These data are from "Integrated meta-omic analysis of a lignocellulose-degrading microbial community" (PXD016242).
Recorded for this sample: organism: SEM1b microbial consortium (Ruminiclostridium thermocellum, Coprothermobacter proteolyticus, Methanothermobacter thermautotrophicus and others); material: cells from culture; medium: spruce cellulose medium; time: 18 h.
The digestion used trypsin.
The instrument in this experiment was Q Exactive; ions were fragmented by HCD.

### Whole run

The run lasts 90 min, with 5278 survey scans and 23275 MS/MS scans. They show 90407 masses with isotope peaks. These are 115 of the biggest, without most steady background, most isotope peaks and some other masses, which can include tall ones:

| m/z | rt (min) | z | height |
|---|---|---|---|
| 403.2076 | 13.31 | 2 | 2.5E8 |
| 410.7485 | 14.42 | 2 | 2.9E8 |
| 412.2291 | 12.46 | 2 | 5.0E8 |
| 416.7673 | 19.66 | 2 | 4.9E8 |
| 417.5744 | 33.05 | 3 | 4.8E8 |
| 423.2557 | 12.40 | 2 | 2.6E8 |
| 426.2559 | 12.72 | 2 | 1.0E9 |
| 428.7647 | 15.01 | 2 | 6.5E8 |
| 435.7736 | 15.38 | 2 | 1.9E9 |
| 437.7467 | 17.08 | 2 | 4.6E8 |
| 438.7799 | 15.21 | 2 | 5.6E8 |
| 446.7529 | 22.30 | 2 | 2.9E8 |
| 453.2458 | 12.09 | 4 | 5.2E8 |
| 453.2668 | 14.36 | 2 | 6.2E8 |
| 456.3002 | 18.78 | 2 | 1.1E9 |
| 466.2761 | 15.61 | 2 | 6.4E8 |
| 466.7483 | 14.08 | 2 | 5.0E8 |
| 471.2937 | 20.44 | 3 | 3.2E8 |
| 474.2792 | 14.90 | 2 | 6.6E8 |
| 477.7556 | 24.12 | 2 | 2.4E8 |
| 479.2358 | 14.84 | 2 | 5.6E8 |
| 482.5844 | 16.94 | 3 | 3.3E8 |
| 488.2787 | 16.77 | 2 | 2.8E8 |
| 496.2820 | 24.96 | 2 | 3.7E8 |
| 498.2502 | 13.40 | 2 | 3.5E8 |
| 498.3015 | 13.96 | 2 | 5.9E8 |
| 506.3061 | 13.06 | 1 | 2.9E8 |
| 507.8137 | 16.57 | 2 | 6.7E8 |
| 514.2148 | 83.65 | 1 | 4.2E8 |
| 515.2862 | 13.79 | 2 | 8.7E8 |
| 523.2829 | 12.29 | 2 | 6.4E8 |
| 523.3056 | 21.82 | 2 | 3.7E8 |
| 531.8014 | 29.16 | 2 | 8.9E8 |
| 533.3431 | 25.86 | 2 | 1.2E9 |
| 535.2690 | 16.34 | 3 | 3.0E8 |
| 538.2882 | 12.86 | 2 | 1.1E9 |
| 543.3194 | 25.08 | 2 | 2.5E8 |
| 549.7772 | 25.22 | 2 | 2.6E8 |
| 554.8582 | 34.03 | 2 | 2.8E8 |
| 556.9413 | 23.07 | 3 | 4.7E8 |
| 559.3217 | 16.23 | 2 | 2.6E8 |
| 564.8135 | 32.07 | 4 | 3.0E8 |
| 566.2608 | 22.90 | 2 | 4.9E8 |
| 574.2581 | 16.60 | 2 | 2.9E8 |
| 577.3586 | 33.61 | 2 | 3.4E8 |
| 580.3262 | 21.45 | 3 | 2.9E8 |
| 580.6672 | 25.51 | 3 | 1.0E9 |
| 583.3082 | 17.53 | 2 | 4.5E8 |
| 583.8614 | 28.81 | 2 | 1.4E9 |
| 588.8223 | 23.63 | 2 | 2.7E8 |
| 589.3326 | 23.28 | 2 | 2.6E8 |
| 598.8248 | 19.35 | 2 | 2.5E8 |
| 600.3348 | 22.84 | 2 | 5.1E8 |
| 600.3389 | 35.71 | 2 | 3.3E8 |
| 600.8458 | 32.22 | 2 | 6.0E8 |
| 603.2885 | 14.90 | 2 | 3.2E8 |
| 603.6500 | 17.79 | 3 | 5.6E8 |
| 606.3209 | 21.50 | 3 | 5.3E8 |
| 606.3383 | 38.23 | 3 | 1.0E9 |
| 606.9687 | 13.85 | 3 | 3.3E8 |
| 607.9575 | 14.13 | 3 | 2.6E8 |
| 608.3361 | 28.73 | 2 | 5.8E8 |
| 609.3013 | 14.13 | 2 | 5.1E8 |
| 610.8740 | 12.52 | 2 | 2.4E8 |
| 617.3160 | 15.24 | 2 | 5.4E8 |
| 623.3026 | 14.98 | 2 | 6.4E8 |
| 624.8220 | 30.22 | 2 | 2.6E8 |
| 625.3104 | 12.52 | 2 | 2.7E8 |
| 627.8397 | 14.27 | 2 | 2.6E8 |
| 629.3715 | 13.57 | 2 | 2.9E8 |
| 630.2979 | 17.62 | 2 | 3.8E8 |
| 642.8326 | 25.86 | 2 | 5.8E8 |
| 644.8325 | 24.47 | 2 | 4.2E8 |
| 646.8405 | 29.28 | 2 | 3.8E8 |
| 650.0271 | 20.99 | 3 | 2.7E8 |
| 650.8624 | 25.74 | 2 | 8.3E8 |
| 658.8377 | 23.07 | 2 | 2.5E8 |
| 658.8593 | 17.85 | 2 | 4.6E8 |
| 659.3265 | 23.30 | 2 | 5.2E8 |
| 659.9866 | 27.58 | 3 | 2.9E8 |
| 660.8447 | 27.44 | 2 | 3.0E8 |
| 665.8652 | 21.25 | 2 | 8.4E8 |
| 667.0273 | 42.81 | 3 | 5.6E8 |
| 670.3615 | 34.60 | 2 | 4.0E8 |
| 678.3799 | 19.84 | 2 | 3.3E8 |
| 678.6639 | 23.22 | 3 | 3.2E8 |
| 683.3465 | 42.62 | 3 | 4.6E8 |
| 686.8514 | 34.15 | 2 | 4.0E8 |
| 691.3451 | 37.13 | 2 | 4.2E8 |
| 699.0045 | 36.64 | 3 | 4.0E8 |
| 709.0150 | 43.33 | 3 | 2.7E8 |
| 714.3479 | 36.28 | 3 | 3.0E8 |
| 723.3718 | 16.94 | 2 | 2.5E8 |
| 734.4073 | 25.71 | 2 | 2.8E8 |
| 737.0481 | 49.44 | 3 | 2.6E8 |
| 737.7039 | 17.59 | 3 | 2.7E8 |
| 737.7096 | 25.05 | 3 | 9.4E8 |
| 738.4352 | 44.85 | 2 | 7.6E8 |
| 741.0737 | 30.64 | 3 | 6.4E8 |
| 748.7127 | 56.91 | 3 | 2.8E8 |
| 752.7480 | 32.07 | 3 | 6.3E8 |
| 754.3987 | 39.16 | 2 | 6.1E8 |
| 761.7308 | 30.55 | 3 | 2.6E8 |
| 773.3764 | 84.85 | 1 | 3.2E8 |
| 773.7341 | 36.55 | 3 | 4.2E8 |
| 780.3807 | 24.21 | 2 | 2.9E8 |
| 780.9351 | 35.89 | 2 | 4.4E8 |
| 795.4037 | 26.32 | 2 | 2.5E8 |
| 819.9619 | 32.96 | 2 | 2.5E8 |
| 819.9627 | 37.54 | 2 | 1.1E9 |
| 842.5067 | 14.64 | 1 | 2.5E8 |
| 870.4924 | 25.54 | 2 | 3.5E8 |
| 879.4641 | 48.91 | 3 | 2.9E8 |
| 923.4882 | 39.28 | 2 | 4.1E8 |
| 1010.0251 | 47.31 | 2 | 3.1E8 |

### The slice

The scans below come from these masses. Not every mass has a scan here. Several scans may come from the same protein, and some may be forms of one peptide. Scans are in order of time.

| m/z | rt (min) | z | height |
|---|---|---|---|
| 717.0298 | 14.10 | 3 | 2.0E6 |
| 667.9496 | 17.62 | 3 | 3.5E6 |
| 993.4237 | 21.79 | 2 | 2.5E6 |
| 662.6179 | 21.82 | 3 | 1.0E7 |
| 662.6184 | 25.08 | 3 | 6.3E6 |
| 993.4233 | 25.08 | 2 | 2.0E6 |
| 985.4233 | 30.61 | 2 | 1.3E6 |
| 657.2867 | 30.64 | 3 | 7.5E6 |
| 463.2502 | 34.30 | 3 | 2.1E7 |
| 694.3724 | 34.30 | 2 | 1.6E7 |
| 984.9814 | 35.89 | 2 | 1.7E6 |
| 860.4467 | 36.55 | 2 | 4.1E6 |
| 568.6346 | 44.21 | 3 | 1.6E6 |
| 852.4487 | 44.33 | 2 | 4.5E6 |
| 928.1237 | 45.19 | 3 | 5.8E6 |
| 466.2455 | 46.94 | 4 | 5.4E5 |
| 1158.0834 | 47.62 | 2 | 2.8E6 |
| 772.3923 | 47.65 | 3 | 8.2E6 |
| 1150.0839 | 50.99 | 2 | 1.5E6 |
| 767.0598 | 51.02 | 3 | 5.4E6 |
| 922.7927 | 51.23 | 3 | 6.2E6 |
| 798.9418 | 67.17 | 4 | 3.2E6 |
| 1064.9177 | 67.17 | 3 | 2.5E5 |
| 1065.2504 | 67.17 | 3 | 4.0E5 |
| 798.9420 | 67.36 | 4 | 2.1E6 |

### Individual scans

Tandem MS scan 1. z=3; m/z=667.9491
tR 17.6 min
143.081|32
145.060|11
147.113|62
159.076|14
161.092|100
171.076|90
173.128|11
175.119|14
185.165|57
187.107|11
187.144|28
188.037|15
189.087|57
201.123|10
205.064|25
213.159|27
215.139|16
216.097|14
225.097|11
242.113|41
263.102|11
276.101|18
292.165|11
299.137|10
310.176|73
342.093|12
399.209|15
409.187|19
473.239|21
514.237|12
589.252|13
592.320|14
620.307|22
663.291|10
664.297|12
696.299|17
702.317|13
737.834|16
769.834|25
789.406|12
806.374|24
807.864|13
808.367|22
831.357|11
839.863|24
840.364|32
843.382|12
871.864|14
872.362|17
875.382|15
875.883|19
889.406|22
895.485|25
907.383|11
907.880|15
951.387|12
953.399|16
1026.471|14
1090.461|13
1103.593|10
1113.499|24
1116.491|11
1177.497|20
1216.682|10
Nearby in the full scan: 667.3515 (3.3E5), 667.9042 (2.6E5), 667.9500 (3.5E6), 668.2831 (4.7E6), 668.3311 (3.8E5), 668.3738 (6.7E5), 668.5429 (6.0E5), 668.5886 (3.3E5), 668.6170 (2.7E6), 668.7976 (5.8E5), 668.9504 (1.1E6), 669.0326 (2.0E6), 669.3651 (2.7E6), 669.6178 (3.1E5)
First choice: TSAGM(+15.99)FDVSHM(+15.99)GEFYYK (prob. 0.99)
Source protein: Aminomethyltransferase (gcvT, B5Y9D5, Coprothermobacter proteolyticus)
Fragment ions: 147.113 is y1; 310.176 is y2; 473.239 is y3; 620.307 is y4; 806.374 is y6; 953.399 is y7; 1090.461 is y8; 1177.497 is y9; 589.252 is y9++; 696.299 is y11++; 769.834 is y12++; 871.864 is y14++; 907.383 is y15++; 189.087 is b2; 292.165 is y2-H2O; 889.406 is y7-CH4SO; 1026.471 is y8-CH4SO; 1113.499 is y9-CH4SO; 664.297 is y11-CH4SO++; 737.834 is y12-CH4SO++; 839.863 is y14-CH4SO++; 875.382 is y15-CH4SO++; 171.076 is b2-H2O; 242.113 is b3-H2O; 299.137 is b4-H2O; 161.092 is a2; 159.076 is internal SA; 187.107 is internal VS; 205.064 is internal GM(+15.99); 216.097 is internal SAG; 225.097 is internal SH; 263.102 is internal FD; 276.101 is internal AGM(+15.99); 840.364 is y14-CH4SO++ M+1; 872.362 is y14++ M+1; 875.883 is y15-CH4SO++ M+1; 907.880 is y15++ M+1

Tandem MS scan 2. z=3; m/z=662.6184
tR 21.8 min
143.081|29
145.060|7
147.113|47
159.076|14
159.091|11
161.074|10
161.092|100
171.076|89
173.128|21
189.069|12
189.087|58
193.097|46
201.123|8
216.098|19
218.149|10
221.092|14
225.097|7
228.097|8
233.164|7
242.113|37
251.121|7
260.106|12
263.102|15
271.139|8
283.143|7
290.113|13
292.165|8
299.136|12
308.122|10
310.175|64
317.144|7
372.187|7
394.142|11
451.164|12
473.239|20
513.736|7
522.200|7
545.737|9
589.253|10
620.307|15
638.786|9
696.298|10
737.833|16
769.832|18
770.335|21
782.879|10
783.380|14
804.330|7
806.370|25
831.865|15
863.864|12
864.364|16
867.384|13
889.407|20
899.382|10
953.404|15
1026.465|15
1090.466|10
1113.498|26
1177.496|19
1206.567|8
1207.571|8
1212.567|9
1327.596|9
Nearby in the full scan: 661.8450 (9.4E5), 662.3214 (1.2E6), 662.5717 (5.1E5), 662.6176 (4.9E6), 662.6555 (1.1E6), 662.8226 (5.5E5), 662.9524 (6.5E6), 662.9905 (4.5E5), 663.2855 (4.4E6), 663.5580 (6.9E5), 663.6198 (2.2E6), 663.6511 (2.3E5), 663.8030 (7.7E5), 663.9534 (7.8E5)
Against scan 1, the neutral mass is about 15.99 Da lighter. The peaks in common include scan 1's y4, y6, y7, y8, y9, y9++, y11++ and y12++. Shifted by that mass, divided by the ion's charge: that scan's y14++ to 863.864, y15++ to 899.382.
First choice: TSAGMFDVSHM(+15.99)GEFYYK (prob. 0.99)
Source protein: Aminomethyltransferase (gcvT, B5Y9D5, Coprothermobacter proteolyticus)
Fragment ions: 147.113 is y1; 310.175 is y2; 473.239 is y3; 620.307 is y4; 806.370 is y6; 953.404 is y7; 1090.466 is y8; 545.737 is y8++; 1177.496 is y9; 589.253 is y9++; 638.786 is y10++; 696.298 is y11++; 769.832 is y12++; 863.864 is y14++; 899.382 is y15++; 189.087 is b2; 317.144 is b4; 292.165 is y2-H2O; 889.407 is y7-CH4SO; 1026.465 is y8-CH4SO; 513.736 is y8-CH4SO++; 1113.498 is y9-CH4SO; 1212.567 is y10-CH4SO; 1327.596 is y11-CH4SO; 737.833 is y12-CH4SO++; 831.865 is y14-CH4SO++; 867.384 is y15-CH4SO++; 171.076 is b2-H2O; 242.113 is b3-H2O; 299.136 is b4-H2O; 161.092 is a2; 159.076 is internal SA; 161.074 is internal GM-CO; 189.069 is internal GM; 216.098 is internal SAG; 225.097 is internal SH; 260.106 is internal AGM; 263.102 is internal FD; 394.142 is internal MFD; 451.164 is internal GMFD; 770.335 is y12++ M+1; 864.364 is y14++ M+1

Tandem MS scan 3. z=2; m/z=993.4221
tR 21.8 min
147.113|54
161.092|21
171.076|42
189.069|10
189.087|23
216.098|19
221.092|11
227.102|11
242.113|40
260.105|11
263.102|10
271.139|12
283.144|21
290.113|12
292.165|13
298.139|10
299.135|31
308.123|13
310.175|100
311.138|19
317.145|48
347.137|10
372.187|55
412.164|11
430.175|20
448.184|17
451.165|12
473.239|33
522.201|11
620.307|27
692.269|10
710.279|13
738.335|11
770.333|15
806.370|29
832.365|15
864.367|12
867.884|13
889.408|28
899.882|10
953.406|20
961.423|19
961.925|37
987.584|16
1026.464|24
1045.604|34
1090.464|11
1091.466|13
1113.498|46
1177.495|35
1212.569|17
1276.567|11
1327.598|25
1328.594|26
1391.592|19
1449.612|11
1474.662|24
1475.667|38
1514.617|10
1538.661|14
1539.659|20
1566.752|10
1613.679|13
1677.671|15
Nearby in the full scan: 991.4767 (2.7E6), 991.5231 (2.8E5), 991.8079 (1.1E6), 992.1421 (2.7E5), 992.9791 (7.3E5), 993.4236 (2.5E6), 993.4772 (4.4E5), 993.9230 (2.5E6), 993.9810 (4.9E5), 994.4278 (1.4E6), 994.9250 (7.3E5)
Same neutral mass as scan 2, at another charge and at about the same time. Shared peaks include scan 2's y1, y2, y3, y4, y6, y7, y8 and y9.
First choice: TSAGMFDVSHM(+15.99)GEFYYK (prob. 0.99)
Source protein: Aminomethyltransferase (gcvT, B5Y9D5, Coprothermobacter proteolyticus)
Fragment ions: 147.113 is y1; 310.175 is y2; 473.239 is y3; 620.307 is y4; 806.370 is y6; 953.406 is y7; 1090.464 is y8; 1177.495 is y9; 1276.567 is y10; 1391.592 is y11; 1538.661 is y12; 189.087 is b2; 317.145 is b4; 448.184 is b5; 710.279 is b7; 292.165 is y2-H2O; 889.408 is y7-CH4SO; 1026.464 is y8-CH4SO; 1113.498 is y9-CH4SO; 1212.569 is y10-CH4SO; 1327.598 is y11-CH4SO; 1474.662 is y12-CH4SO; 171.076 is b2-H2O; 242.113 is b3-H2O; 299.135 is b4-H2O; 430.175 is b5-H2O; 692.269 is b7-H2O; 1449.612 is b14-CH4SO; 161.092 is a2; 961.423 is prec-CH4SO++; 189.069 is internal GM; 216.098 is internal SAG; 260.105 is internal AGM; 263.102 is internal FD; 283.144 is internal FY-CO; 311.138 is internal FY; 347.137 is internal SAGM; 451.165 is internal GMFD; 961.925 is prec-CH4SO++ M+1; 1091.466 is y8 M+1; 1328.594 is y11-CH4SO M+1; 1475.667 is y12-CH4SO M+1; 1539.659 is y12 M+1

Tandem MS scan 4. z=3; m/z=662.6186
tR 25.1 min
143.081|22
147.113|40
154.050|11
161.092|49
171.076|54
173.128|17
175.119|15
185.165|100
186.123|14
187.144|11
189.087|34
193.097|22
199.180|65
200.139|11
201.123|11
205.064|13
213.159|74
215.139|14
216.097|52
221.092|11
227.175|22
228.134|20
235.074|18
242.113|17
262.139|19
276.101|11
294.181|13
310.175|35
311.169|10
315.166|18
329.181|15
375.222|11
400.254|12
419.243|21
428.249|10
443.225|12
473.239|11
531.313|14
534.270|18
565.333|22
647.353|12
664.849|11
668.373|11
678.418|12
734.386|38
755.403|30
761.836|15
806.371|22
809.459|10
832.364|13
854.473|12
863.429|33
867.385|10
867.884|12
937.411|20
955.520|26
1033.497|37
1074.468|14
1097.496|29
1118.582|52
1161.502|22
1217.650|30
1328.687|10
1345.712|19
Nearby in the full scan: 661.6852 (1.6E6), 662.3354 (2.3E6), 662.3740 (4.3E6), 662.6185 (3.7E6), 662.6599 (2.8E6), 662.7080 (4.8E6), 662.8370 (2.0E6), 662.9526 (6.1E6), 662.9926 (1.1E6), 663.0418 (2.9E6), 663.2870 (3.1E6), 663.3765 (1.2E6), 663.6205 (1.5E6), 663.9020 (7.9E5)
Same precursor as scan 2, but 3 min later. A modification may sit on another residue here, which would move the fragments between the two sites. Shared peaks include scan 2's b2, y1, y2, y3 and y6.
First choice: TSAGM(+15.99)FDVSHMGEFYYK (prob. 0.99)
Source protein: Aminomethyltransferase (gcvT, B5Y9D5, Coprothermobacter proteolyticus)
Fragment ions: 147.113 is y1; 310.175 is y2; 473.239 is y3; 806.371 is y6; 937.411 is y7; 1074.468 is y8; 1161.502 is y9; 761.836 is y12++; 189.087 is b2; 171.076 is b2-H2O; 242.113 is b3-H2O; 161.092 is a2; 216.097 is internal SAG; 276.101 is internal AGM(+15.99)
Another precursor seems to contribute: VLITNVQVYTVSHGVIDK/3 at m/z 662.37, with 213.159 is b2; 262.139 is y2; 375.222 is y3; 531.313 is y5; 668.373 is y6; 755.403 is y7; 854.473 is y8; 955.520 is y9; 1118.582 is y10; 1217.650 is y11; 1345.712 is y12

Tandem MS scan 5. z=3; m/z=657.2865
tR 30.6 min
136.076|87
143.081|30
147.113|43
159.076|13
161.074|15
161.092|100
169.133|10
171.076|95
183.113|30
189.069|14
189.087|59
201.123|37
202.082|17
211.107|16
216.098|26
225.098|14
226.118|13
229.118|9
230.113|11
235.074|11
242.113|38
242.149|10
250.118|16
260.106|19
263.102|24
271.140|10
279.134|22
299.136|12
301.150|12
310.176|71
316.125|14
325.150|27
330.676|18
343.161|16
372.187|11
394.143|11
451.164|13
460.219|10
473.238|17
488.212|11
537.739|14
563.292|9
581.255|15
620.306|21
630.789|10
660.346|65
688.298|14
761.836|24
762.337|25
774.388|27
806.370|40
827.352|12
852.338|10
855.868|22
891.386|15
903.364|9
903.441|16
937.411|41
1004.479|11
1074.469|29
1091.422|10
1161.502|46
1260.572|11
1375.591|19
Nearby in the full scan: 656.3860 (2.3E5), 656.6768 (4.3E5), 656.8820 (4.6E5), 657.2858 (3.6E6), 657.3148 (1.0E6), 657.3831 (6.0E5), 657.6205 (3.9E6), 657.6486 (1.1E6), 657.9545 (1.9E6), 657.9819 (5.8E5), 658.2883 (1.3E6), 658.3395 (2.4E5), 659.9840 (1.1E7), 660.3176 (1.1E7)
Compared with scan 3, the neutral mass is about 15.99 Da lighter. The peaks in common include that scan's b2, y1, y2, y3, y4 and y6. Shifted by that mass: that scan's y7 to 937.411, y8 to 1074.469, y9 to 1161.502, y10 to 1260.572, y11 to 1375.591.
First choice: TSAGMFDVSHMGEFYYK (prob. 0.99)
Source protein: Aminomethyltransferase (gcvT, B5Y9D5, Coprothermobacter proteolyticus)
Fragment ions: 147.113 is y1; 310.176 is y2; 473.238 is y3; 620.306 is y4; 806.370 is y6; 937.411 is y7; 1074.469 is y8; 537.739 is y8++; 1161.502 is y9; 581.255 is y9++; 1260.572 is y10; 630.789 is y10++; 1375.591 is y11; 688.298 is y11++; 761.836 is y12++; 827.352 is y13++; 855.868 is y14++; 891.386 is y15++; 189.087 is b2; 171.076 is b2-H2O; 242.113 is b3-H2O; 299.136 is b4-H2O; 903.364 is b16-H2O++; 161.092 is a2; 159.076 is internal SA; 161.074 is internal GM-CO; 189.069 is internal GM; 216.098 is internal SAG; 225.098 is internal SH; 260.106 is internal AGM; 263.102 is internal FD; 394.143 is internal MFD; 451.164 is internal GMFD; 136.076 is imm. Y; 762.337 is y12++ M+1

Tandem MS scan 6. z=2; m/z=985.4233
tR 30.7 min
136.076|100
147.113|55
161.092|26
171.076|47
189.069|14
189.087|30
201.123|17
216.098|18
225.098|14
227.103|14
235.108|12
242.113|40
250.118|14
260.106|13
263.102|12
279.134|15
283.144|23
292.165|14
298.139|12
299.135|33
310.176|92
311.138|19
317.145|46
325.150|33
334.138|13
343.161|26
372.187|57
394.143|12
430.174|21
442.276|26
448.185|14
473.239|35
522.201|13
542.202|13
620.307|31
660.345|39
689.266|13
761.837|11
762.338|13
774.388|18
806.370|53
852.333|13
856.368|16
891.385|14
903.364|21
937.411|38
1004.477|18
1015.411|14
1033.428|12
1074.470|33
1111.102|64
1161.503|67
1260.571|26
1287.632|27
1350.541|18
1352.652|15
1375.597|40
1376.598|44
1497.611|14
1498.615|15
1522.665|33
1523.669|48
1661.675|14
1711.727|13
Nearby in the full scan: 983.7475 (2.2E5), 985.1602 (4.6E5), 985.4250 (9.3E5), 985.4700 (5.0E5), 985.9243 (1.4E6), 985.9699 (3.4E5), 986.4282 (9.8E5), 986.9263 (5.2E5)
Same neutral mass as scan 5, in a different charge state and at about the same time. Recurring here: scan 5's y6, y7, y8, y9, y10, y11, y12++ and y15++.
First choice: TSAGMFDVSHMGEFYYK (prob. 0.99)
Source protein: Aminomethyltransferase (gcvT, B5Y9D5, Coprothermobacter proteolyticus)
Fragment ions: 147.113 is y1; 310.176 is y2; 473.239 is y3; 620.307 is y4; 806.370 is y6; 937.411 is y7; 1074.470 is y8; 1161.503 is y9; 1260.571 is y10; 1375.597 is y11; 1522.665 is y12; 761.837 is y12++; 891.385 is y15++; 189.087 is b2; 317.145 is b4; 448.185 is b5; 1350.541 is b13; 1497.611 is b14; 292.165 is y2-H2O; 171.076 is b2-H2O; 242.113 is b3-H2O; 299.135 is b4-H2O; 430.174 is b5-H2O; 903.364 is b16-H2O++; 161.092 is a2; 189.069 is internal GM; 216.098 is internal SAG; 225.098 is internal SH; 235.108 is internal FD-CO; 260.106 is internal AGM; 263.102 is internal FD; 283.144 is internal FY-CO; 311.138 is internal FY; 334.138 is internal GEF; 394.143 is internal MFD; 136.076 is imm. Y; 762.338 is y12++ M+1; 1376.598 is y11 M+1; 1498.615 is b14 M+1; 1523.669 is y12 M+1

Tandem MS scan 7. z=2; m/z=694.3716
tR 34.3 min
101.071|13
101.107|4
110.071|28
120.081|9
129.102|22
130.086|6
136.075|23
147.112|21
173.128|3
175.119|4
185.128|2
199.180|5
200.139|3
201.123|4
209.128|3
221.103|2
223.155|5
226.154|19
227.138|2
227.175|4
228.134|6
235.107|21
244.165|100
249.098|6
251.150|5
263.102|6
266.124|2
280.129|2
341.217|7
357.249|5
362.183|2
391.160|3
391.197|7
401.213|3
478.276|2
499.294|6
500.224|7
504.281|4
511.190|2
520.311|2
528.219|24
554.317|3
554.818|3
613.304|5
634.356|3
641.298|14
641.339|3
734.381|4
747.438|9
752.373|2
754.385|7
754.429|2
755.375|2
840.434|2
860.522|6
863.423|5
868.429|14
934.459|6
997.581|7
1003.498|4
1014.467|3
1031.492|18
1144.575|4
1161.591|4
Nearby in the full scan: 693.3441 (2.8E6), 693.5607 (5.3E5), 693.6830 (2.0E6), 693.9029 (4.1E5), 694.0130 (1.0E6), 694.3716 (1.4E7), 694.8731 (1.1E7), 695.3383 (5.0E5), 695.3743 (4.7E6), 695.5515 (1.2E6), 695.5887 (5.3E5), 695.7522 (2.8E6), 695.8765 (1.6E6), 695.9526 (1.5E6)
First choice: DFQHILNYLPK (prob. 0.99)
Source protein: Aminomethyltransferase (gcvT, B5Y9D5, Coprothermobacter proteolyticus)
Fragment ions: 147.112 is y1; 244.165 is y2; 357.249 is y3; 520.311 is y4; 634.356 is y5; 747.438 is y6; 860.522 is y7; 997.581 is y8; 499.294 is y8++; 263.102 is b2; 391.160 is b3; 528.219 is b4; 641.298 is b5; 754.385 is b6; 868.429 is b7; 1031.492 is b8; 1144.575 is b9; 129.102 is y1-H2O; 130.086 is y1-NH3; 226.154 is y2-H2O; 227.138 is y2-NH3; 511.190 is b4-NH3; 1014.467 is b8-NH3; 235.107 is a2; 500.224 is a4; 613.304 is a5; 840.434 is a7; 1003.498 is a8; 199.180 is internal IL-CO; 200.139 is internal LN-CO; 223.155 is internal HI-CO; 227.175 is internal IL; 228.134 is internal LN; 251.150 is internal HI; 266.124 is internal QH; 341.217 is internal ILN; 391.197 is internal LNY; 478.276 is internal HILN; 504.281 is internal ILNY; 101.071 is imm. Q; 101.107 is imm. K; 110.071 is imm. H; 120.081 is imm. F; 136.075 is imm. Y

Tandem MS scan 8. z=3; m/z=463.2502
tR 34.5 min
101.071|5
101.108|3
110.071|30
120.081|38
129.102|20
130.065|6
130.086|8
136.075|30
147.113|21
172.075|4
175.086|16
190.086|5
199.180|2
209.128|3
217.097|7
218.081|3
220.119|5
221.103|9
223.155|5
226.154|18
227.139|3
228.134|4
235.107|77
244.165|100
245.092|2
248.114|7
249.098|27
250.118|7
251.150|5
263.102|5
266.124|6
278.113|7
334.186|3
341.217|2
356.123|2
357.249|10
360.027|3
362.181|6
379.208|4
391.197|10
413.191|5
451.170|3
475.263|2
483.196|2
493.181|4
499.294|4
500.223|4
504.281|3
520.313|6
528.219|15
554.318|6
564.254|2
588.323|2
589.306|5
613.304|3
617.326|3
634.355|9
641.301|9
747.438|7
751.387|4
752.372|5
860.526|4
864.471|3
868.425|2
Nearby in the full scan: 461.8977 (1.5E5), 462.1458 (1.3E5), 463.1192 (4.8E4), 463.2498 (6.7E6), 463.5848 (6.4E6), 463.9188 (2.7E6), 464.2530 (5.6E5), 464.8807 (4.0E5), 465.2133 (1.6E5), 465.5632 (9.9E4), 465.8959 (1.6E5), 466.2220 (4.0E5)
Same neutral mass as scan 7, in a different charge state and at about the same time. Shared peaks include that scan's y1, y2, y3, y4, y5, y6, y7 and y8++.
First choice: DFQHILNYLPK (prob. 0.99)
Source protein: Aminomethyltransferase (gcvT, B5Y9D5, Coprothermobacter proteolyticus)
Fragment ions: 147.113 is y1; 244.165 is y2; 357.249 is y3; 520.313 is y4; 634.355 is y5; 747.438 is y6; 860.526 is y7; 499.294 is y8++; 263.102 is b2; 528.219 is b4; 641.301 is b5; 868.425 is b7; 129.102 is y1-H2O; 130.086 is y1-NH3; 226.154 is y2-H2O; 227.139 is y2-NH3; 617.326 is y5-NH3; 245.092 is b2-H2O; 235.107 is a2; 500.223 is a4; 613.304 is a5; 223.155 is internal HI-CO; 228.134 is internal LN; 250.118 is internal NY-CO; 251.150 is internal HI; 266.124 is internal QH; 278.113 is internal NY; 341.217 is internal ILN; 379.208 is internal QHI; 391.197 is internal LNY; 413.191 is internal FQH; 504.281 is internal ILNY; 101.071 is imm. Q; 101.108 is imm. K; 110.071 is imm. H; 120.081 is imm. F; 136.075 is imm. Y

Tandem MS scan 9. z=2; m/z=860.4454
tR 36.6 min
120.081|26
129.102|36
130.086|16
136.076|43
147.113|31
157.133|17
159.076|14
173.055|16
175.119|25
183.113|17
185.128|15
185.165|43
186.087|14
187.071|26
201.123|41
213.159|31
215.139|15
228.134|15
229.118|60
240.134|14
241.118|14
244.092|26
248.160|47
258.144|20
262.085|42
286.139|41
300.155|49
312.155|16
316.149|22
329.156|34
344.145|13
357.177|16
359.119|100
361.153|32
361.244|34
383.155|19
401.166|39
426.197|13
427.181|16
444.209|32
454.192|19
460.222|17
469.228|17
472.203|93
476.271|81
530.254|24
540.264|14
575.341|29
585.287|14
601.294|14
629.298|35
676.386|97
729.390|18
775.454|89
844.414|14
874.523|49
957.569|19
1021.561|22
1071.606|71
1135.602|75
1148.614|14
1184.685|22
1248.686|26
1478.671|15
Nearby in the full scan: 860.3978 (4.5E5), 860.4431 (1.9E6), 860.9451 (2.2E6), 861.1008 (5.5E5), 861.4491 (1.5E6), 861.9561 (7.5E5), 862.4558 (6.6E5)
First choice: GDIDAINM(+15.99)VVTVDLTK (prob. 0.99)
Source protein: Aminomethyltransferase (gcvT, B5Y9D5, Coprothermobacter proteolyticus)
Fragment ions: 147.113 is y1; 248.160 is y2; 361.244 is y3; 476.271 is y4; 575.341 is y5; 676.386 is y6; 775.454 is y7; 874.523 is y8; 1021.561 is y9; 1135.602 is y10; 1248.686 is y11; 173.055 is b2; 286.139 is b3; 401.166 is b4; 472.203 is b5; 585.287 is b6; 129.102 is y1-H2O; 130.086 is y1-NH3; 1071.606 is y10-CH4SO; 1184.685 is y11-CH4SO; 383.155 is b4-H2O; 454.192 is b5-H2O; 258.144 is a3; 444.209 is a5; 157.133 is internal AI-CO; 159.076 is internal DA-CO; 183.113 is internal VT-H2O; 185.128 is internal AI; 187.071 is internal DA; 201.123 is internal VT; 215.139 is internal LT; 228.134 is internal IN; 229.118 is internal DI; 262.085 is internal NM(+15.99); 300.155 is internal IDA; 316.149 is internal TVD; 344.145 is internal DID; 361.153 is internal NM(+15.99)V; 460.222 is internal NM(+15.99)VV

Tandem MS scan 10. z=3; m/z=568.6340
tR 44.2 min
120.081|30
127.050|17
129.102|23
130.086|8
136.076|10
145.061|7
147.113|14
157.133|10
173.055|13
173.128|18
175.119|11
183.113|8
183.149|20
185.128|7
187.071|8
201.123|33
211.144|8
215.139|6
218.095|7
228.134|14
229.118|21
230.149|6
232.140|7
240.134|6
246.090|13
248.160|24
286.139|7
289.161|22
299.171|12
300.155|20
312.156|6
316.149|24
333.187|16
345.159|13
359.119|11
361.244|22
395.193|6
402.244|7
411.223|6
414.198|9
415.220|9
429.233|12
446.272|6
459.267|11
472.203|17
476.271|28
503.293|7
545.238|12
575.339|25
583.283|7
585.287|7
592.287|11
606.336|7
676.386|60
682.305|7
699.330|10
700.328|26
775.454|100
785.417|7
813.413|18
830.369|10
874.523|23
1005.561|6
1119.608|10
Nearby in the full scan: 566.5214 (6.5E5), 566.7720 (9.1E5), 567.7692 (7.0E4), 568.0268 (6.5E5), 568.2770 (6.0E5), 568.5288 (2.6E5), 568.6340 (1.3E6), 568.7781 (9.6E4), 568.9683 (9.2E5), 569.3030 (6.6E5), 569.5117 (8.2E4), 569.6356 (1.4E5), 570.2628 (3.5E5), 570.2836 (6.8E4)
Against scan 9, the neutral mass is about 16.00 Da lighter. Recurring here: scan 9's y1, y2, y3, y4, y5, y6, y7 and y8. Moved by the same mass: scan 9's y9 to 1005.561, y10 to 1119.608.
First choice: GDIDAINMVVTVDLTK (prob. 0.99)
Source protein: Aminomethyltransferase (gcvT, B5Y9D5, Coprothermobacter proteolyticus)
Fragment ions: 147.113 is y1; 248.160 is y2; 361.244 is y3; 476.271 is y4; 575.339 is y5; 676.386 is y6; 775.454 is y7; 874.523 is y8; 1005.561 is y9; 1119.608 is y10; 173.055 is b2; 286.139 is b3; 472.203 is b5; 585.287 is b6; 699.330 is b7; 830.369 is b8; 129.102 is y1-H2O; 130.086 is y1-NH3; 230.149 is y2-H2O; 682.305 is b7-NH3; 145.061 is a2; 157.133 is internal AI-CO; 173.128 is internal VT-CO; 183.113 is internal VT-H2O; 185.128 is internal AI; 187.071 is internal DA; 201.123 is internal VT; 215.139 is internal LT; 218.095 is internal NM-CO; 228.134 is internal IN; 229.118 is internal DI; 246.090 is internal NM; 299.171 is internal AIN; 300.155 is internal IDA; 316.149 is internal TVD; 345.159 is internal NMV; 414.198 is internal DAIN; 415.220 is internal VTVD; 429.233 is internal TVDL

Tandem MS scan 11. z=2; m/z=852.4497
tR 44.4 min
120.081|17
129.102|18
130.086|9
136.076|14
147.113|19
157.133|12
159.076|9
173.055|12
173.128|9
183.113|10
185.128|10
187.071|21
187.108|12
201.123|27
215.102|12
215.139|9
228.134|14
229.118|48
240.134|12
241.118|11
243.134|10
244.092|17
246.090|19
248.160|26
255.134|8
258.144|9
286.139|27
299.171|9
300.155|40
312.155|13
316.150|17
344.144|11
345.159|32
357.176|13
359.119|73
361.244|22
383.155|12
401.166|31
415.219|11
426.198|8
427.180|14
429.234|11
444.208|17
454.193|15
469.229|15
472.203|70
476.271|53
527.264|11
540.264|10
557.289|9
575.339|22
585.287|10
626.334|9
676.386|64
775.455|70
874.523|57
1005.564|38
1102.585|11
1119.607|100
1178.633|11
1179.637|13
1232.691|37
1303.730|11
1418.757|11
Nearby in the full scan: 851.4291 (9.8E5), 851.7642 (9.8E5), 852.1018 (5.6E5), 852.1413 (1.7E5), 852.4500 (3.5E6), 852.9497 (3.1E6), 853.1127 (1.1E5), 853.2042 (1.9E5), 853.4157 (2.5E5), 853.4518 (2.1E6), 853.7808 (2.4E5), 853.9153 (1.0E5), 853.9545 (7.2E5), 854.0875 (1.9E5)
Same neutral mass as scan 10, in a different charge state and at about the same time. Shared peaks include scan 10's y3, y4, y5, y6, y7, y8, y9 and y10.
First choice: GDIDAINMVVTVDLTK (prob. 0.99)
Source protein: Aminomethyltransferase (gcvT, B5Y9D5, Coprothermobacter proteolyticus)
Fragment ions: 147.113 is y1; 248.160 is y2; 361.244 is y3; 476.271 is y4; 575.339 is y5; 676.386 is y6; 775.455 is y7; 874.523 is y8; 1005.564 is y9; 1119.607 is y10; 1232.691 is y11; 1303.730 is y12; 1418.757 is y13; 173.055 is b2; 286.139 is b3; 401.166 is b4; 472.203 is b5; 585.287 is b6; 129.102 is y1-H2O; 130.086 is y1-NH3; 1102.585 is y10-NH3; 383.155 is b4-H2O; 454.193 is b5-H2O; 258.144 is a3; 444.208 is a5; 557.289 is a6; 157.133 is internal AI-CO; 159.076 is internal DA-CO; 173.128 is internal VT-CO; 183.113 is internal VT-H2O; 185.128 is internal AI; 187.071 is internal DA; 187.108 is internal VD-CO; 201.123 is internal VT; 215.102 is internal VD; 215.139 is internal LT; 228.134 is internal IN; 229.118 is internal DI; 246.090 is internal NM; 299.171 is internal AIN; 300.155 is internal IDA; 316.150 is internal TVD; 344.144 is internal DID; 345.159 is internal NMV; 415.219 is internal VTVD; 429.234 is internal TVDL

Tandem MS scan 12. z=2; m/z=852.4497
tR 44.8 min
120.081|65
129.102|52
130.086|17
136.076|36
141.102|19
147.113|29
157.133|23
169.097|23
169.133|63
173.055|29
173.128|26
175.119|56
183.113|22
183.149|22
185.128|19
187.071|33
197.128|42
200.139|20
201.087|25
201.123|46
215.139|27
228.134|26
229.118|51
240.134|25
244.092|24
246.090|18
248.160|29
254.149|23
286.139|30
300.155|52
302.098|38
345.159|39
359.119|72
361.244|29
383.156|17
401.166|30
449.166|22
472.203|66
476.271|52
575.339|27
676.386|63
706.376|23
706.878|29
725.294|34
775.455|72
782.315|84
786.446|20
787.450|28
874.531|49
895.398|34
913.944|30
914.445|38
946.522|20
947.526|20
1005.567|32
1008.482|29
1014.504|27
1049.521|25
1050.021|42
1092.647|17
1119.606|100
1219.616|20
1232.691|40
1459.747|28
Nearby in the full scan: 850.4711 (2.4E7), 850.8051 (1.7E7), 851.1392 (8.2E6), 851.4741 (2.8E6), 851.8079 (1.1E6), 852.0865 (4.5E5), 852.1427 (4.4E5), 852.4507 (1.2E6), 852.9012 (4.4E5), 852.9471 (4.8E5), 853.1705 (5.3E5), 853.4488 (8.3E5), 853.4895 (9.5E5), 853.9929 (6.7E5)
The same precursor as scan 11 and at about the same time. Recurring here: that scan's y4, y5, y6, y7, y8, y9, y10 and y11.
First choice: GDIDAINMVVTVDLTK (prob. 0.99)
Source protein: Aminomethyltransferase (gcvT, B5Y9D5, Coprothermobacter proteolyticus)
Fragment ions: 147.113 is y1; 248.160 is y2; 361.244 is y3; 476.271 is y4; 575.339 is y5; 676.386 is y6; 775.455 is y7; 874.531 is y8; 1005.567 is y9; 1119.606 is y10; 1232.691 is y11; 173.055 is b2; 286.139 is b3; 401.166 is b4; 472.203 is b5; 129.102 is y1-H2O; 130.086 is y1-NH3; 383.156 is b4-H2O; 300.155 is internal IDA; 345.159 is internal NMV

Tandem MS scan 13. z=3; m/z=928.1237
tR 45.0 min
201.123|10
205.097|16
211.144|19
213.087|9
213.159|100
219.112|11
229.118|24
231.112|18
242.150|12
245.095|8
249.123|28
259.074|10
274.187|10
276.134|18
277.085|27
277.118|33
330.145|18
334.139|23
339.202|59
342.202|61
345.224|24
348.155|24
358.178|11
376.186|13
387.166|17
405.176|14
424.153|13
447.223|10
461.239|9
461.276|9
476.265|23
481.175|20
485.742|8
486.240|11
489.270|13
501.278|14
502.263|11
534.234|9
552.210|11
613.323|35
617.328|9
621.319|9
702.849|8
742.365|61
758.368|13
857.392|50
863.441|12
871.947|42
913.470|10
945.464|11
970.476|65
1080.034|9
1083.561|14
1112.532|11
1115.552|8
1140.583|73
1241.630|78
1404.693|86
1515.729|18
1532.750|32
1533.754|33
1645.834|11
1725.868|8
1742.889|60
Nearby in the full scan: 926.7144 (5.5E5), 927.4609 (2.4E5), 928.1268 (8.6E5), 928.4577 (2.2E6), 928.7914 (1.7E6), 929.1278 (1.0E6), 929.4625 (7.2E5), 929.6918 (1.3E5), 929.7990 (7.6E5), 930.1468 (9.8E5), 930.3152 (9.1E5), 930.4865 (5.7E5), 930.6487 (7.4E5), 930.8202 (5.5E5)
First choice: unknown

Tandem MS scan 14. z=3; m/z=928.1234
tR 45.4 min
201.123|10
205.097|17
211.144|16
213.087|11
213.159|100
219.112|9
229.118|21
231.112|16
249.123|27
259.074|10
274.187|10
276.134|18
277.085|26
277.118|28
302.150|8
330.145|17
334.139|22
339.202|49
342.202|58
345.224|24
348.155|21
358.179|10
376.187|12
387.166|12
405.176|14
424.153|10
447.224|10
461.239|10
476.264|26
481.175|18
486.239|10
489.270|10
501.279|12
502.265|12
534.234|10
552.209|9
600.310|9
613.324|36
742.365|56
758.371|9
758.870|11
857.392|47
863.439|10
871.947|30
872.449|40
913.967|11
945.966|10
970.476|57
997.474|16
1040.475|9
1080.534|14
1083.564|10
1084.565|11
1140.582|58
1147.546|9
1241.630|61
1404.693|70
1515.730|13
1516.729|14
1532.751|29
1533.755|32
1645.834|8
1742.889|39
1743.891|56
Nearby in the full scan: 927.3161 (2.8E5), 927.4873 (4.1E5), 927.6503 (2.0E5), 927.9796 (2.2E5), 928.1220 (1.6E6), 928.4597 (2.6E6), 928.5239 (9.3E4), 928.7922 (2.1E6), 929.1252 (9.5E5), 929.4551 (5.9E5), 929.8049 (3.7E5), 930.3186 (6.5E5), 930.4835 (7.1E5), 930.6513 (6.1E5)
First choice: no reliable match

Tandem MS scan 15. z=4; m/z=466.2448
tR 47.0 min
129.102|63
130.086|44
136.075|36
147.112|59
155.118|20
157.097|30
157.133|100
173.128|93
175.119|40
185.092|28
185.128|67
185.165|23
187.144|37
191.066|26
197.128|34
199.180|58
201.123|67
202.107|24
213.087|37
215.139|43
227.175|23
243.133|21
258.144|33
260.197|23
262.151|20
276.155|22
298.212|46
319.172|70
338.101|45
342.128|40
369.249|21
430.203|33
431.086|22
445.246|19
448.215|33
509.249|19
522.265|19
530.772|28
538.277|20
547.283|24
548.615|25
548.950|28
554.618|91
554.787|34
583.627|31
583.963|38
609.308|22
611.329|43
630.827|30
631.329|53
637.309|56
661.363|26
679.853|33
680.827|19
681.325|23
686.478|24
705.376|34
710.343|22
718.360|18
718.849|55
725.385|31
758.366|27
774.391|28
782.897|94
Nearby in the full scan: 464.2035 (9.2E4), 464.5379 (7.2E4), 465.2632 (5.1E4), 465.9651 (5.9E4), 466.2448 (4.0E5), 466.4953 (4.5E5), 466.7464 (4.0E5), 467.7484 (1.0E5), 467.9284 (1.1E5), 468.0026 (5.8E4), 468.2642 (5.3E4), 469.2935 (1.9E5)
First choice: AILESNMQMLRDALEK (prob. 0.30); LSPDEVLLVVNAANIEK, carrying a calcium ion in place of two protons (+37.947 Da) at an undetermined site (prob. 0.25)
Another sequence also explains some of the peaks.
Fragment ions (best match): 147.112 is y1; 276.155 is y2; 718.360 is y12++; 185.128 is b2; 298.212 is b3; 129.102 is y1-H2O; 130.086 is y1-NH3; 258.144 is y2-H2O; 609.308 is y10-NH3++; 157.133 is a2

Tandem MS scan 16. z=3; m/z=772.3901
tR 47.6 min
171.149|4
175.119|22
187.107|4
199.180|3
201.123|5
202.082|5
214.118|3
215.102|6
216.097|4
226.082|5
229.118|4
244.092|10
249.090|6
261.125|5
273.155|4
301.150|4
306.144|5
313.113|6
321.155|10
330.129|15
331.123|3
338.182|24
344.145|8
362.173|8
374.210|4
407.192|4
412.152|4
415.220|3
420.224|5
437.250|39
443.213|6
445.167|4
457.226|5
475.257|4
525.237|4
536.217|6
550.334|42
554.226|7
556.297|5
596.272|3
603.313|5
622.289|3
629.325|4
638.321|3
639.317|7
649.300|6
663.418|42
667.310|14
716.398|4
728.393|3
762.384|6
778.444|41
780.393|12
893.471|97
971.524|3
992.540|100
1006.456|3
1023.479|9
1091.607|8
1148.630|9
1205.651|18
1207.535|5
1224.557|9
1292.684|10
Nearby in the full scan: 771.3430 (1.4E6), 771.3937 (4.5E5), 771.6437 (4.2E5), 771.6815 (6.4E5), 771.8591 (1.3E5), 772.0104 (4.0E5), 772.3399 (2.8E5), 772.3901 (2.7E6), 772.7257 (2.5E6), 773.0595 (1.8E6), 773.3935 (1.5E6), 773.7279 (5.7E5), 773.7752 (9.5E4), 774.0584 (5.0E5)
First choice: AAYTM(+15.99)LLNESGGVVDDLIVYR (prob. 0.99)
Source protein: Aminomethyltransferase (gcvT, B5Y9D5, Coprothermobacter proteolyticus)
Fragment ions: 175.119 is y1; 338.182 is y2; 437.250 is y3; 550.334 is y4; 663.418 is y5; 778.444 is y6; 893.471 is y7; 992.540 is y8; 1091.607 is y9; 1148.630 is y10; 1205.651 is y11; 1292.684 is y12; 306.144 is b3; 407.192 is b4; 554.226 is b5; 667.310 is b6; 780.393 is b7; 1023.479 is b9; 1224.557 is b12; 321.155 is y2-NH3; 420.224 is y3-NH3; 536.217 is b5-H2O; 603.313 is b6-CH4SO; 649.300 is b6-H2O; 716.398 is b7-CH4SO; 762.384 is b7-H2O; 1006.456 is b9-NH3; 1207.535 is b12-NH3; 639.317 is a6; 187.107 is internal VD-CO; 201.123 is internal DL-CO; 202.082 is internal SGG; 214.118 is internal GGV; 215.102 is internal VD; 216.097 is internal NE-CO; 226.082 is internal NE-H2O; 229.118 is internal DL; 244.092 is internal NE; 249.090 is internal TM(+15.99); 261.125 is internal M(+15.99)L; 301.150 is internal SGGV; 313.113 is internal NES-H2O; 330.129 is internal VDD; 331.123 is internal NES; 344.145 is internal DDL; 362.173 is internal TM(+15.99)L; 374.210 is internal M(+15.99)LL; 412.152 is internal YTM(+15.99); 443.213 is internal VDDL; 457.226 is internal DDLI; 475.257 is internal TM(+15.99)LL; 525.237 is internal YTM(+15.99)L

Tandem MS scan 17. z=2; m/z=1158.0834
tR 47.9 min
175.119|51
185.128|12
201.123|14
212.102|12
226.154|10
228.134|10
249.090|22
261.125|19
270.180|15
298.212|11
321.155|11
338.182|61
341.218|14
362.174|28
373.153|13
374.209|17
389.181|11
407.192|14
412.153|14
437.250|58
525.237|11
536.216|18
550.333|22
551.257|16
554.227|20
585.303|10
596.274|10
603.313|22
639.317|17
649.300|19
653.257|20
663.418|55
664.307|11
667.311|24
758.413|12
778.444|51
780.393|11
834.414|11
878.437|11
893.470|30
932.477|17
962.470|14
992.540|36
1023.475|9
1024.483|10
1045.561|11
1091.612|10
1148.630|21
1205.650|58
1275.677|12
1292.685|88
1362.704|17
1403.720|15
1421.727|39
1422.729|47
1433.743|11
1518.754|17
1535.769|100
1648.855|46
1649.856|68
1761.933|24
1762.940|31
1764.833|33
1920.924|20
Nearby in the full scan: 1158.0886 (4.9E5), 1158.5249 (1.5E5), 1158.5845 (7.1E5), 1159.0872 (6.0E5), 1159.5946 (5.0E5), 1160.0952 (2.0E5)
The same neutral mass as scan 16, at another charge and at about the same time. The peaks in common include scan 16's y5, y6, y7, y8, y9, y10, y11 and y12.
First choice: AAYTM(+15.99)LLNESGGVVDDLIVYR (prob. 0.99)
Source protein: Aminomethyltransferase (gcvT, B5Y9D5, Coprothermobacter proteolyticus)
Fragment ions: 175.119 is y1; 338.182 is y2; 437.250 is y3; 550.333 is y4; 663.418 is y5; 778.444 is y6; 893.470 is y7; 992.540 is y8; 1091.612 is y9; 1148.630 is y10; 1205.650 is y11; 1292.685 is y12; 1421.727 is y13; 1535.769 is y14; 1648.855 is y15; 1761.933 is y16; 407.192 is b4; 554.227 is b5; 667.311 is b6; 780.393 is b7; 1023.475 is b9; 321.155 is y2-NH3; 1403.720 is y13-H2O; 389.181 is b4-H2O; 536.216 is b5-H2O; 603.313 is b6-CH4SO; 649.300 is b6-H2O; 639.317 is a6; 228.134 is internal LN; 249.090 is internal TM(+15.99); 261.125 is internal M(+15.99)L; 341.218 is internal LLN; 362.174 is internal TM(+15.99)L; 374.209 is internal M(+15.99)LL; 412.153 is internal YTM(+15.99); 525.237 is internal YTM(+15.99)L; 1024.483 is b9 M+1; 1422.729 is y13 M+1; 1649.856 is y15 M+1; 1762.940 is y16 M+1

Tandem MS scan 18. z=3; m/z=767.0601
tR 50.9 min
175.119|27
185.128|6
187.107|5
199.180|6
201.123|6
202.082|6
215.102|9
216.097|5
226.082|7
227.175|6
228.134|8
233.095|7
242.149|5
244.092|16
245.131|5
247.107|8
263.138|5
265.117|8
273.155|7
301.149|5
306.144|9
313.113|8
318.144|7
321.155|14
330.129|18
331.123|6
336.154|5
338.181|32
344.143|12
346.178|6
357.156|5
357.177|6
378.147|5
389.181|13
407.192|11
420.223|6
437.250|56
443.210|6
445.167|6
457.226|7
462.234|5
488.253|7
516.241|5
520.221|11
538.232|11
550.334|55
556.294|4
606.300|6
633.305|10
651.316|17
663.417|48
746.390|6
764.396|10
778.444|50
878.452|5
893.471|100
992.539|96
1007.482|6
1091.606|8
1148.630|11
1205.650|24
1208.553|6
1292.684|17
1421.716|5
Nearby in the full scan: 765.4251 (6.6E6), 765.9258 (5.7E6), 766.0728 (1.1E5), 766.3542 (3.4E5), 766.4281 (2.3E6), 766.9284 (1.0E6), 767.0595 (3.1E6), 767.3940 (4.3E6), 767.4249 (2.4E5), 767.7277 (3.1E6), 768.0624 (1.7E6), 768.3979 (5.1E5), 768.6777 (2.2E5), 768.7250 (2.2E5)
Relative to scan 16, the neutral mass is about 15.99 Da lighter. Recurring here: that scan's y5, y6, y7, y8, y9, y10, y11 and y12. Moved by the same mass: that scan's b5 to 538.232, b6 to 651.316, b7 to 764.396, b9 to 1007.482, b12 to 1208.553.
First choice: AAYTMLLNESGGVVDDLIVYR (prob. 0.99)
Source protein: Aminomethyltransferase (gcvT, B5Y9D5, Coprothermobacter proteolyticus)
Fragment ions: 175.119 is y1; 338.181 is y2; 437.250 is y3; 550.334 is y4; 663.417 is y5; 778.444 is y6; 893.471 is y7; 992.539 is y8; 1091.606 is y9; 1148.630 is y10; 1205.650 is y11; 1292.684 is y12; 1421.716 is y13; 306.144 is b3; 407.192 is b4; 538.232 is b5; 651.316 is b6; 764.396 is b7; 1007.482 is b9; 1208.553 is b12; 321.155 is y2-NH3; 420.223 is y3-NH3; 389.181 is b4-H2O; 520.221 is b5-H2O; 633.305 is b6-H2O; 746.390 is b7-H2O; 187.107 is internal VD-CO; 199.180 is internal LL-CO; 202.082 is internal SGG; 215.102 is internal VD; 216.097 is internal NE-CO; 226.082 is internal NE-H2O; 227.175 is internal LL; 228.134 is internal LN; 233.095 is internal TM; 244.092 is internal NE; 245.131 is internal ML; 247.107 is internal YT-H2O; 263.138 is internal VY; 265.117 is internal YT; 301.149 is internal SGGV; 313.113 is internal NES-H2O; 318.144 is internal AYT-H2O; 330.129 is internal VDD; 331.123 is internal NES; 336.154 is internal AYT; 344.143 is internal DDL; 346.178 is internal TML; 357.177 is internal LNE; 443.210 is internal VDDL; 457.226 is internal DDLI

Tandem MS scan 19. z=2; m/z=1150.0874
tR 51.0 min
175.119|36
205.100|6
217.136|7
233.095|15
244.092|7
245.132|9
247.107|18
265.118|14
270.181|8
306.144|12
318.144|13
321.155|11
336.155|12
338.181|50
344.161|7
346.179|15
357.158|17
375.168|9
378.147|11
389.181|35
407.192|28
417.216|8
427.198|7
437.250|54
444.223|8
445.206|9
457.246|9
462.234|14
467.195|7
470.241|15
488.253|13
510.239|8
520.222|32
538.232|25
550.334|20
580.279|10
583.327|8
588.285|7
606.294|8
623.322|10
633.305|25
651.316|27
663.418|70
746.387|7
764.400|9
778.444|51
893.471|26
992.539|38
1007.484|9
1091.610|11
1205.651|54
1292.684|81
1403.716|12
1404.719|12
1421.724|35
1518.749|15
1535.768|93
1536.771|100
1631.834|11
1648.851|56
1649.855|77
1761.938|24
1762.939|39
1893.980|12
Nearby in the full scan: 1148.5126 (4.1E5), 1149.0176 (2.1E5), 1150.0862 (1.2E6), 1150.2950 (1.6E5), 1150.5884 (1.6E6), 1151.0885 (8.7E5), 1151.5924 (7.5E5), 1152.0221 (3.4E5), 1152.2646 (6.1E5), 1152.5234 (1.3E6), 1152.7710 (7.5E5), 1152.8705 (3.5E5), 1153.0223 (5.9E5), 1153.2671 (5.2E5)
Same neutral mass as scan 18, in a different charge state and at about the same time. Shared peaks include scan 18's y5, y6, y7, y8, y9, y11, y12 and y13.
First choice: AAYTMLLNESGGVVDDLIVYR (prob. 0.99)
Source protein: Aminomethyltransferase (gcvT, B5Y9D5, Coprothermobacter proteolyticus)
Fragment ions: 175.119 is y1; 338.181 is y2; 437.250 is y3; 550.334 is y4; 663.418 is y5; 778.444 is y6; 893.471 is y7; 992.539 is y8; 1091.610 is y9; 1205.651 is y11; 1292.684 is y12; 1421.724 is y13; 1535.768 is y14; 1648.851 is y15; 1761.938 is y16; 306.144 is b3; 407.192 is b4; 538.232 is b5; 651.316 is b6; 764.400 is b7; 1007.484 is b9; 321.155 is y2-NH3; 1403.716 is y13-H2O; 1518.749 is y14-NH3; 1631.834 is y15-NH3; 389.181 is b4-H2O; 520.222 is b5-H2O; 633.305 is b6-H2O; 746.387 is b7-H2O; 510.239 is a5; 623.322 is a6; 205.100 is internal TM-CO; 217.136 is internal ML-CO; 233.095 is internal TM; 244.092 is internal NE; 245.132 is internal ML; 247.107 is internal YT-H2O; 265.118 is internal YT; 318.144 is internal AYT-H2O; 336.155 is internal AYT; 346.179 is internal TML; 467.195 is internal AYTM; 1404.719 is y13-H2O M+1; 1536.771 is y14 M+1; 1649.855 is y15 M+1; 1762.939 is y16 M+1

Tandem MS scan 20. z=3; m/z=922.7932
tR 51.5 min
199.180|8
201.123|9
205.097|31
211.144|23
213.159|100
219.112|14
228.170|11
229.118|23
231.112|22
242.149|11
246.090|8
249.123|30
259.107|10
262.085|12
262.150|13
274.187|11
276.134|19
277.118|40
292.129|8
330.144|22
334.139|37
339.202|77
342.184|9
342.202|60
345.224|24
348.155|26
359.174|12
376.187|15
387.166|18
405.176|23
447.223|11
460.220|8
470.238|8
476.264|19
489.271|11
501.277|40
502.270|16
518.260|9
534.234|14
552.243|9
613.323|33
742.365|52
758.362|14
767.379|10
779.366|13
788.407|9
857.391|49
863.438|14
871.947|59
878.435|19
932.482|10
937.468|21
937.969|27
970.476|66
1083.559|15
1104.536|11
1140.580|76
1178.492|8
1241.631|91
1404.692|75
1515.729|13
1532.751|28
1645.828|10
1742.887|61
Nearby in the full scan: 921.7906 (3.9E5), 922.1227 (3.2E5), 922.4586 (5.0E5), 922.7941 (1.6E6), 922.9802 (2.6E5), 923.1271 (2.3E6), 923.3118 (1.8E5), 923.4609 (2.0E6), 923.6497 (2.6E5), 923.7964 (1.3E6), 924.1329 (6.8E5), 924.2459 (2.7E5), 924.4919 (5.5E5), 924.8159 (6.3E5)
First choice: no reliable match

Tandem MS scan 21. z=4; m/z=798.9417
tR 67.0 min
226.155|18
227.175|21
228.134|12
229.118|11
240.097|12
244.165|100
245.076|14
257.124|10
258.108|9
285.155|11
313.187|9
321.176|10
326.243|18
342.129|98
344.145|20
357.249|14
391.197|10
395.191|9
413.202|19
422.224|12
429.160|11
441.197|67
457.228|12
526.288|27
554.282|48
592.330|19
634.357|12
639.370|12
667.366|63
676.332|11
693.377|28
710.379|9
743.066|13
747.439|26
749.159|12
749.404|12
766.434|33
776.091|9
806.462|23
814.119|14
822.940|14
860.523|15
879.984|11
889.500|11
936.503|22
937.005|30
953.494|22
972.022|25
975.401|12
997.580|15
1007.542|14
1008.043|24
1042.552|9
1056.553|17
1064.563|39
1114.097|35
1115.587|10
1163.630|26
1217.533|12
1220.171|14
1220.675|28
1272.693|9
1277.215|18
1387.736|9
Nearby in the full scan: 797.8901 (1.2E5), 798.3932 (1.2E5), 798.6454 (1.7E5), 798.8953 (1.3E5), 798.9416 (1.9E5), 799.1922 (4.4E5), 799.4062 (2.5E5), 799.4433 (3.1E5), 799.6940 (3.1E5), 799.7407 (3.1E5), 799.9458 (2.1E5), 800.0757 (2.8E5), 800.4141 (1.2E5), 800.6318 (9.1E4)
Against scan 8, this peptide measures about 1805.01 Da heavier. Shared peaks include scan 8's y2, y3, y5, y6 and y7.
First choice: LSPDEVLLVVNAANIEKDFQHILNYLPK (prob. 0.99)
Source protein: Aminomethyltransferase (gcvT, B5Y9D5, Coprothermobacter proteolyticus)
Fragment ions: 244.165 is y2; 357.249 is y3; 634.357 is y5; 747.439 is y6; 860.523 is y7; 997.580 is y8; 1387.736 is y11; 822.940 is y13++; 936.503 is y15++; 972.022 is y16++; 1007.542 is y17++; 1064.563 is y18++; 1114.097 is y19++; 743.066 is y19+++; 1163.630 is y20++; 776.091 is y20+++; 1220.171 is y21++; 413.202 is b4; 226.155 is y2-H2O; 395.191 is b4-H2O; 257.124 is internal NAA; 285.155 is internal VNA; 313.187 is internal VVN; 326.243 is internal VLL; 342.129 is internal PDE; 344.145 is internal DEV; 391.197 is internal KDF; 429.160 is internal SPDE; 441.197 is internal PDEV; 457.228 is internal DEVL; 554.282 is internal PDEVL; 667.366 is internal PDEVLL; 937.005 is y15++ M+1; 1008.043 is y17++ M+1; 1220.675 is y21++ M+1

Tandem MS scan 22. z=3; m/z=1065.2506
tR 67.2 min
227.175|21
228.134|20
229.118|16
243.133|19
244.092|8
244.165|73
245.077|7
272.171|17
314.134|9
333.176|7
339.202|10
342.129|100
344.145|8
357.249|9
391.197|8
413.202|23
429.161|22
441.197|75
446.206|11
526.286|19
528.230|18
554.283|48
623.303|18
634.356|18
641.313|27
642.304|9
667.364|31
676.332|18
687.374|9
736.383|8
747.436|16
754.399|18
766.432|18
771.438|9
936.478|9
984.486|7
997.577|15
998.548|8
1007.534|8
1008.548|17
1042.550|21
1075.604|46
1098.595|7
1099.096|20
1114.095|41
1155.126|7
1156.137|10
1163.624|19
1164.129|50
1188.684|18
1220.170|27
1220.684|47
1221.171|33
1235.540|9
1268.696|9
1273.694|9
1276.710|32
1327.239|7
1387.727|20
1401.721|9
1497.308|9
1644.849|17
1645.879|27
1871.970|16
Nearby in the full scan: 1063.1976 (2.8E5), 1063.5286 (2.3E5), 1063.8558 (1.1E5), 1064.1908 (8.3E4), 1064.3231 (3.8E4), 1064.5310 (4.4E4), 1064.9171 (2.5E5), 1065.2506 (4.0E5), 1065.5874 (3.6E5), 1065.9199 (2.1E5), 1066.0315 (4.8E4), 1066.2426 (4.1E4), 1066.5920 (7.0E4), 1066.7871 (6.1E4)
First choice: LSPDEVLLVVNAANIEKDFQHILNYLPK at M+1 (prob. 0.99)
Source protein: Aminomethyltransferase (gcvT, B5Y9D5, Coprothermobacter proteolyticus)
Fragment ions: 244.165 is y2; 357.249 is y3; 634.356 is y5; 747.436 is y6; 997.577 is y8; 1387.727 is y11; 1644.849 is y13; 1871.970 is y15; 1007.534 is y17++; 1114.095 is y19++; 1163.624 is y20++; 1220.170 is y21++; 1276.710 is y22++; 413.202 is b4; 641.313 is b6; 754.399 is b7; 1098.595 is b20++; 998.548 is y17-H2O++; 1155.126 is y20-NH3++; 623.303 is b6-H2O; 736.383 is b7-H2O; 342.129 is internal PDE; 344.145 is internal DEV; 391.197 is internal KDF; 429.161 is internal SPDE; 441.197 is internal PDEV; 554.283 is internal PDEVL; 667.364 is internal PDEVLL; 1099.096 is b20++ M+1; 1164.129 is y20++ M+1

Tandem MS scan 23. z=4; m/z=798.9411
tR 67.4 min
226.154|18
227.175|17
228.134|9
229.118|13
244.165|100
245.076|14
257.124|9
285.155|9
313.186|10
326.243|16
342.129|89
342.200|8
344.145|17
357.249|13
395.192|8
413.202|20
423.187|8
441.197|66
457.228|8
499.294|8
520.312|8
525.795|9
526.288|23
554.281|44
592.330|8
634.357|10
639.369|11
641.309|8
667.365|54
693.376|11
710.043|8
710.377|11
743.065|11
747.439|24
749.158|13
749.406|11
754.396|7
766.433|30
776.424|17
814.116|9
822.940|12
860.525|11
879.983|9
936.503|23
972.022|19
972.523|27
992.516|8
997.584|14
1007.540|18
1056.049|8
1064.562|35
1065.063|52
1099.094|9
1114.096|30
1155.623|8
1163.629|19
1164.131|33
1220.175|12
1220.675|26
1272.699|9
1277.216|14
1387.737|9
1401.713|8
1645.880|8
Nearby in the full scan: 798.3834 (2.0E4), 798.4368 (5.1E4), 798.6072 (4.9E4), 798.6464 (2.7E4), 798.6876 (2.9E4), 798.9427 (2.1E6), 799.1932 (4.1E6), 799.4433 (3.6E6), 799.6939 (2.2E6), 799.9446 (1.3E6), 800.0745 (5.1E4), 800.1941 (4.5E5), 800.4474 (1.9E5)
The same precursor as scan 21 and at about the same time. Recurring here: scan 21's y15++, y16++, y17++, y18++, y19++, y19+++, y20++ and y21++.
First choice: LSPDEVLLVVNAANIEKDFQHILNYLPK (prob. 0.99)
Source protein: Aminomethyltransferase (gcvT, B5Y9D5, Coprothermobacter proteolyticus)
Fragment ions: 244.165 is y2; 357.249 is y3; 520.312 is y4; 634.357 is y5; 747.439 is y6; 860.525 is y7; 997.584 is y8; 499.294 is y8++; 1272.699 is y10; 1387.737 is y11; 822.940 is y13++; 936.503 is y15++; 972.022 is y16++; 1007.540 is y17++; 1064.562 is y18++; 710.043 is y18+++; 1114.096 is y19++; 743.065 is y19+++; 1163.629 is y20++; 1220.175 is y21++; 413.202 is b4; 641.309 is b6; 754.396 is b7; 226.154 is y2-H2O; 1056.049 is y18-NH3++; 395.192 is b4-H2O; 257.124 is internal NAA; 285.155 is internal VNA; 313.186 is internal VVN; 326.243 is internal VLL; 342.129 is internal PDE; 342.200 is internal EVL; 344.145 is internal DEV; 441.197 is internal PDEV; 457.228 is internal DEVL; 554.281 is internal PDEVL; 667.365 is internal PDEVLL; 710.377 is y18+++ M+1; 972.523 is y16++ M+1; 1065.063 is y18++ M+1; 1164.131 is y20++ M+1; 1220.675 is y21++ M+1

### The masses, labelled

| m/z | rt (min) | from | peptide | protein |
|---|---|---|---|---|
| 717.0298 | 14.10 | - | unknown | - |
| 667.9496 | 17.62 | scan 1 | TSAGM(+15.99)FDVSHM(+15.99)GEFYYK | gcvT |
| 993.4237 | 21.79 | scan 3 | TSAGMFDVSHM(+15.99)GEFYYK | gcvT |
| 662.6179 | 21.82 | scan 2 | TSAGMFDVSHM(+15.99)GEFYYK | gcvT |
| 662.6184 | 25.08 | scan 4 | TSAGM(+15.99)FDVSHMGEFYYK | gcvT |
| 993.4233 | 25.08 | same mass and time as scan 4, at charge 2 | TSAGM(+15.99)FDVSHMGEFYYK | gcvT |
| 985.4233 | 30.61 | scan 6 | TSAGMFDVSHMGEFYYK | gcvT |
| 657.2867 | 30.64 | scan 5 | TSAGMFDVSHMGEFYYK | gcvT |
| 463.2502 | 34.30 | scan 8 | DFQHILNYLPK | gcvT |
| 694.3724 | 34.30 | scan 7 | DFQHILNYLPK | gcvT |
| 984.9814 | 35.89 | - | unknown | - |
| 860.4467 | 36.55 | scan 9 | GDIDAINM(+15.99)VVTVDLTK | gcvT |
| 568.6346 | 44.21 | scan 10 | GDIDAINMVVTVDLTK | gcvT |
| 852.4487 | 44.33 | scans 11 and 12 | GDIDAINMVVTVDLTK | gcvT |
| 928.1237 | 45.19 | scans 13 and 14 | unknown | - |
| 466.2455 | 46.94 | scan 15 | AILESNMQMLRDALEK (only a guess) | - |
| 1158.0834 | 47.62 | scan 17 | AAYTM(+15.99)LLNESGGVVDDLIVYR | gcvT |
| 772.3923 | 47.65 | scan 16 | AAYTM(+15.99)LLNESGGVVDDLIVYR | gcvT |
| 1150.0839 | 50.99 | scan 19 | AAYTMLLNESGGVVDDLIVYR | gcvT |
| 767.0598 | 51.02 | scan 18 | AAYTMLLNESGGVVDDLIVYR | gcvT |
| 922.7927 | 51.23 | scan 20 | unknown | - |
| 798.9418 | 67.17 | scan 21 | LSPDEVLLVVNAANIEKDFQHILNYLPK | gcvT |
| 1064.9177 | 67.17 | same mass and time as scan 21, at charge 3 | LSPDEVLLVVNAANIEKDFQHILNYLPK | gcvT |
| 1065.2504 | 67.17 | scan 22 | LSPDEVLLVVNAANIEKDFQHILNYLPK at M+1 | gcvT |
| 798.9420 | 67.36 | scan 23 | LSPDEVLLVVNAANIEKDFQHILNYLPK | gcvT |

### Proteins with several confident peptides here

- Scans 1, 2, 3, 4, 5, 6, 7, 8, 9, 10, 11, 12, 16, 17, 18, 19, 21, 22 and 23: 5 peptides of Aminomethyltransferase (gcvT, B5Y9D5, Coprothermobacter proteolyticus). These scans cover residues 43-75 and 81-129 of its 361 residues.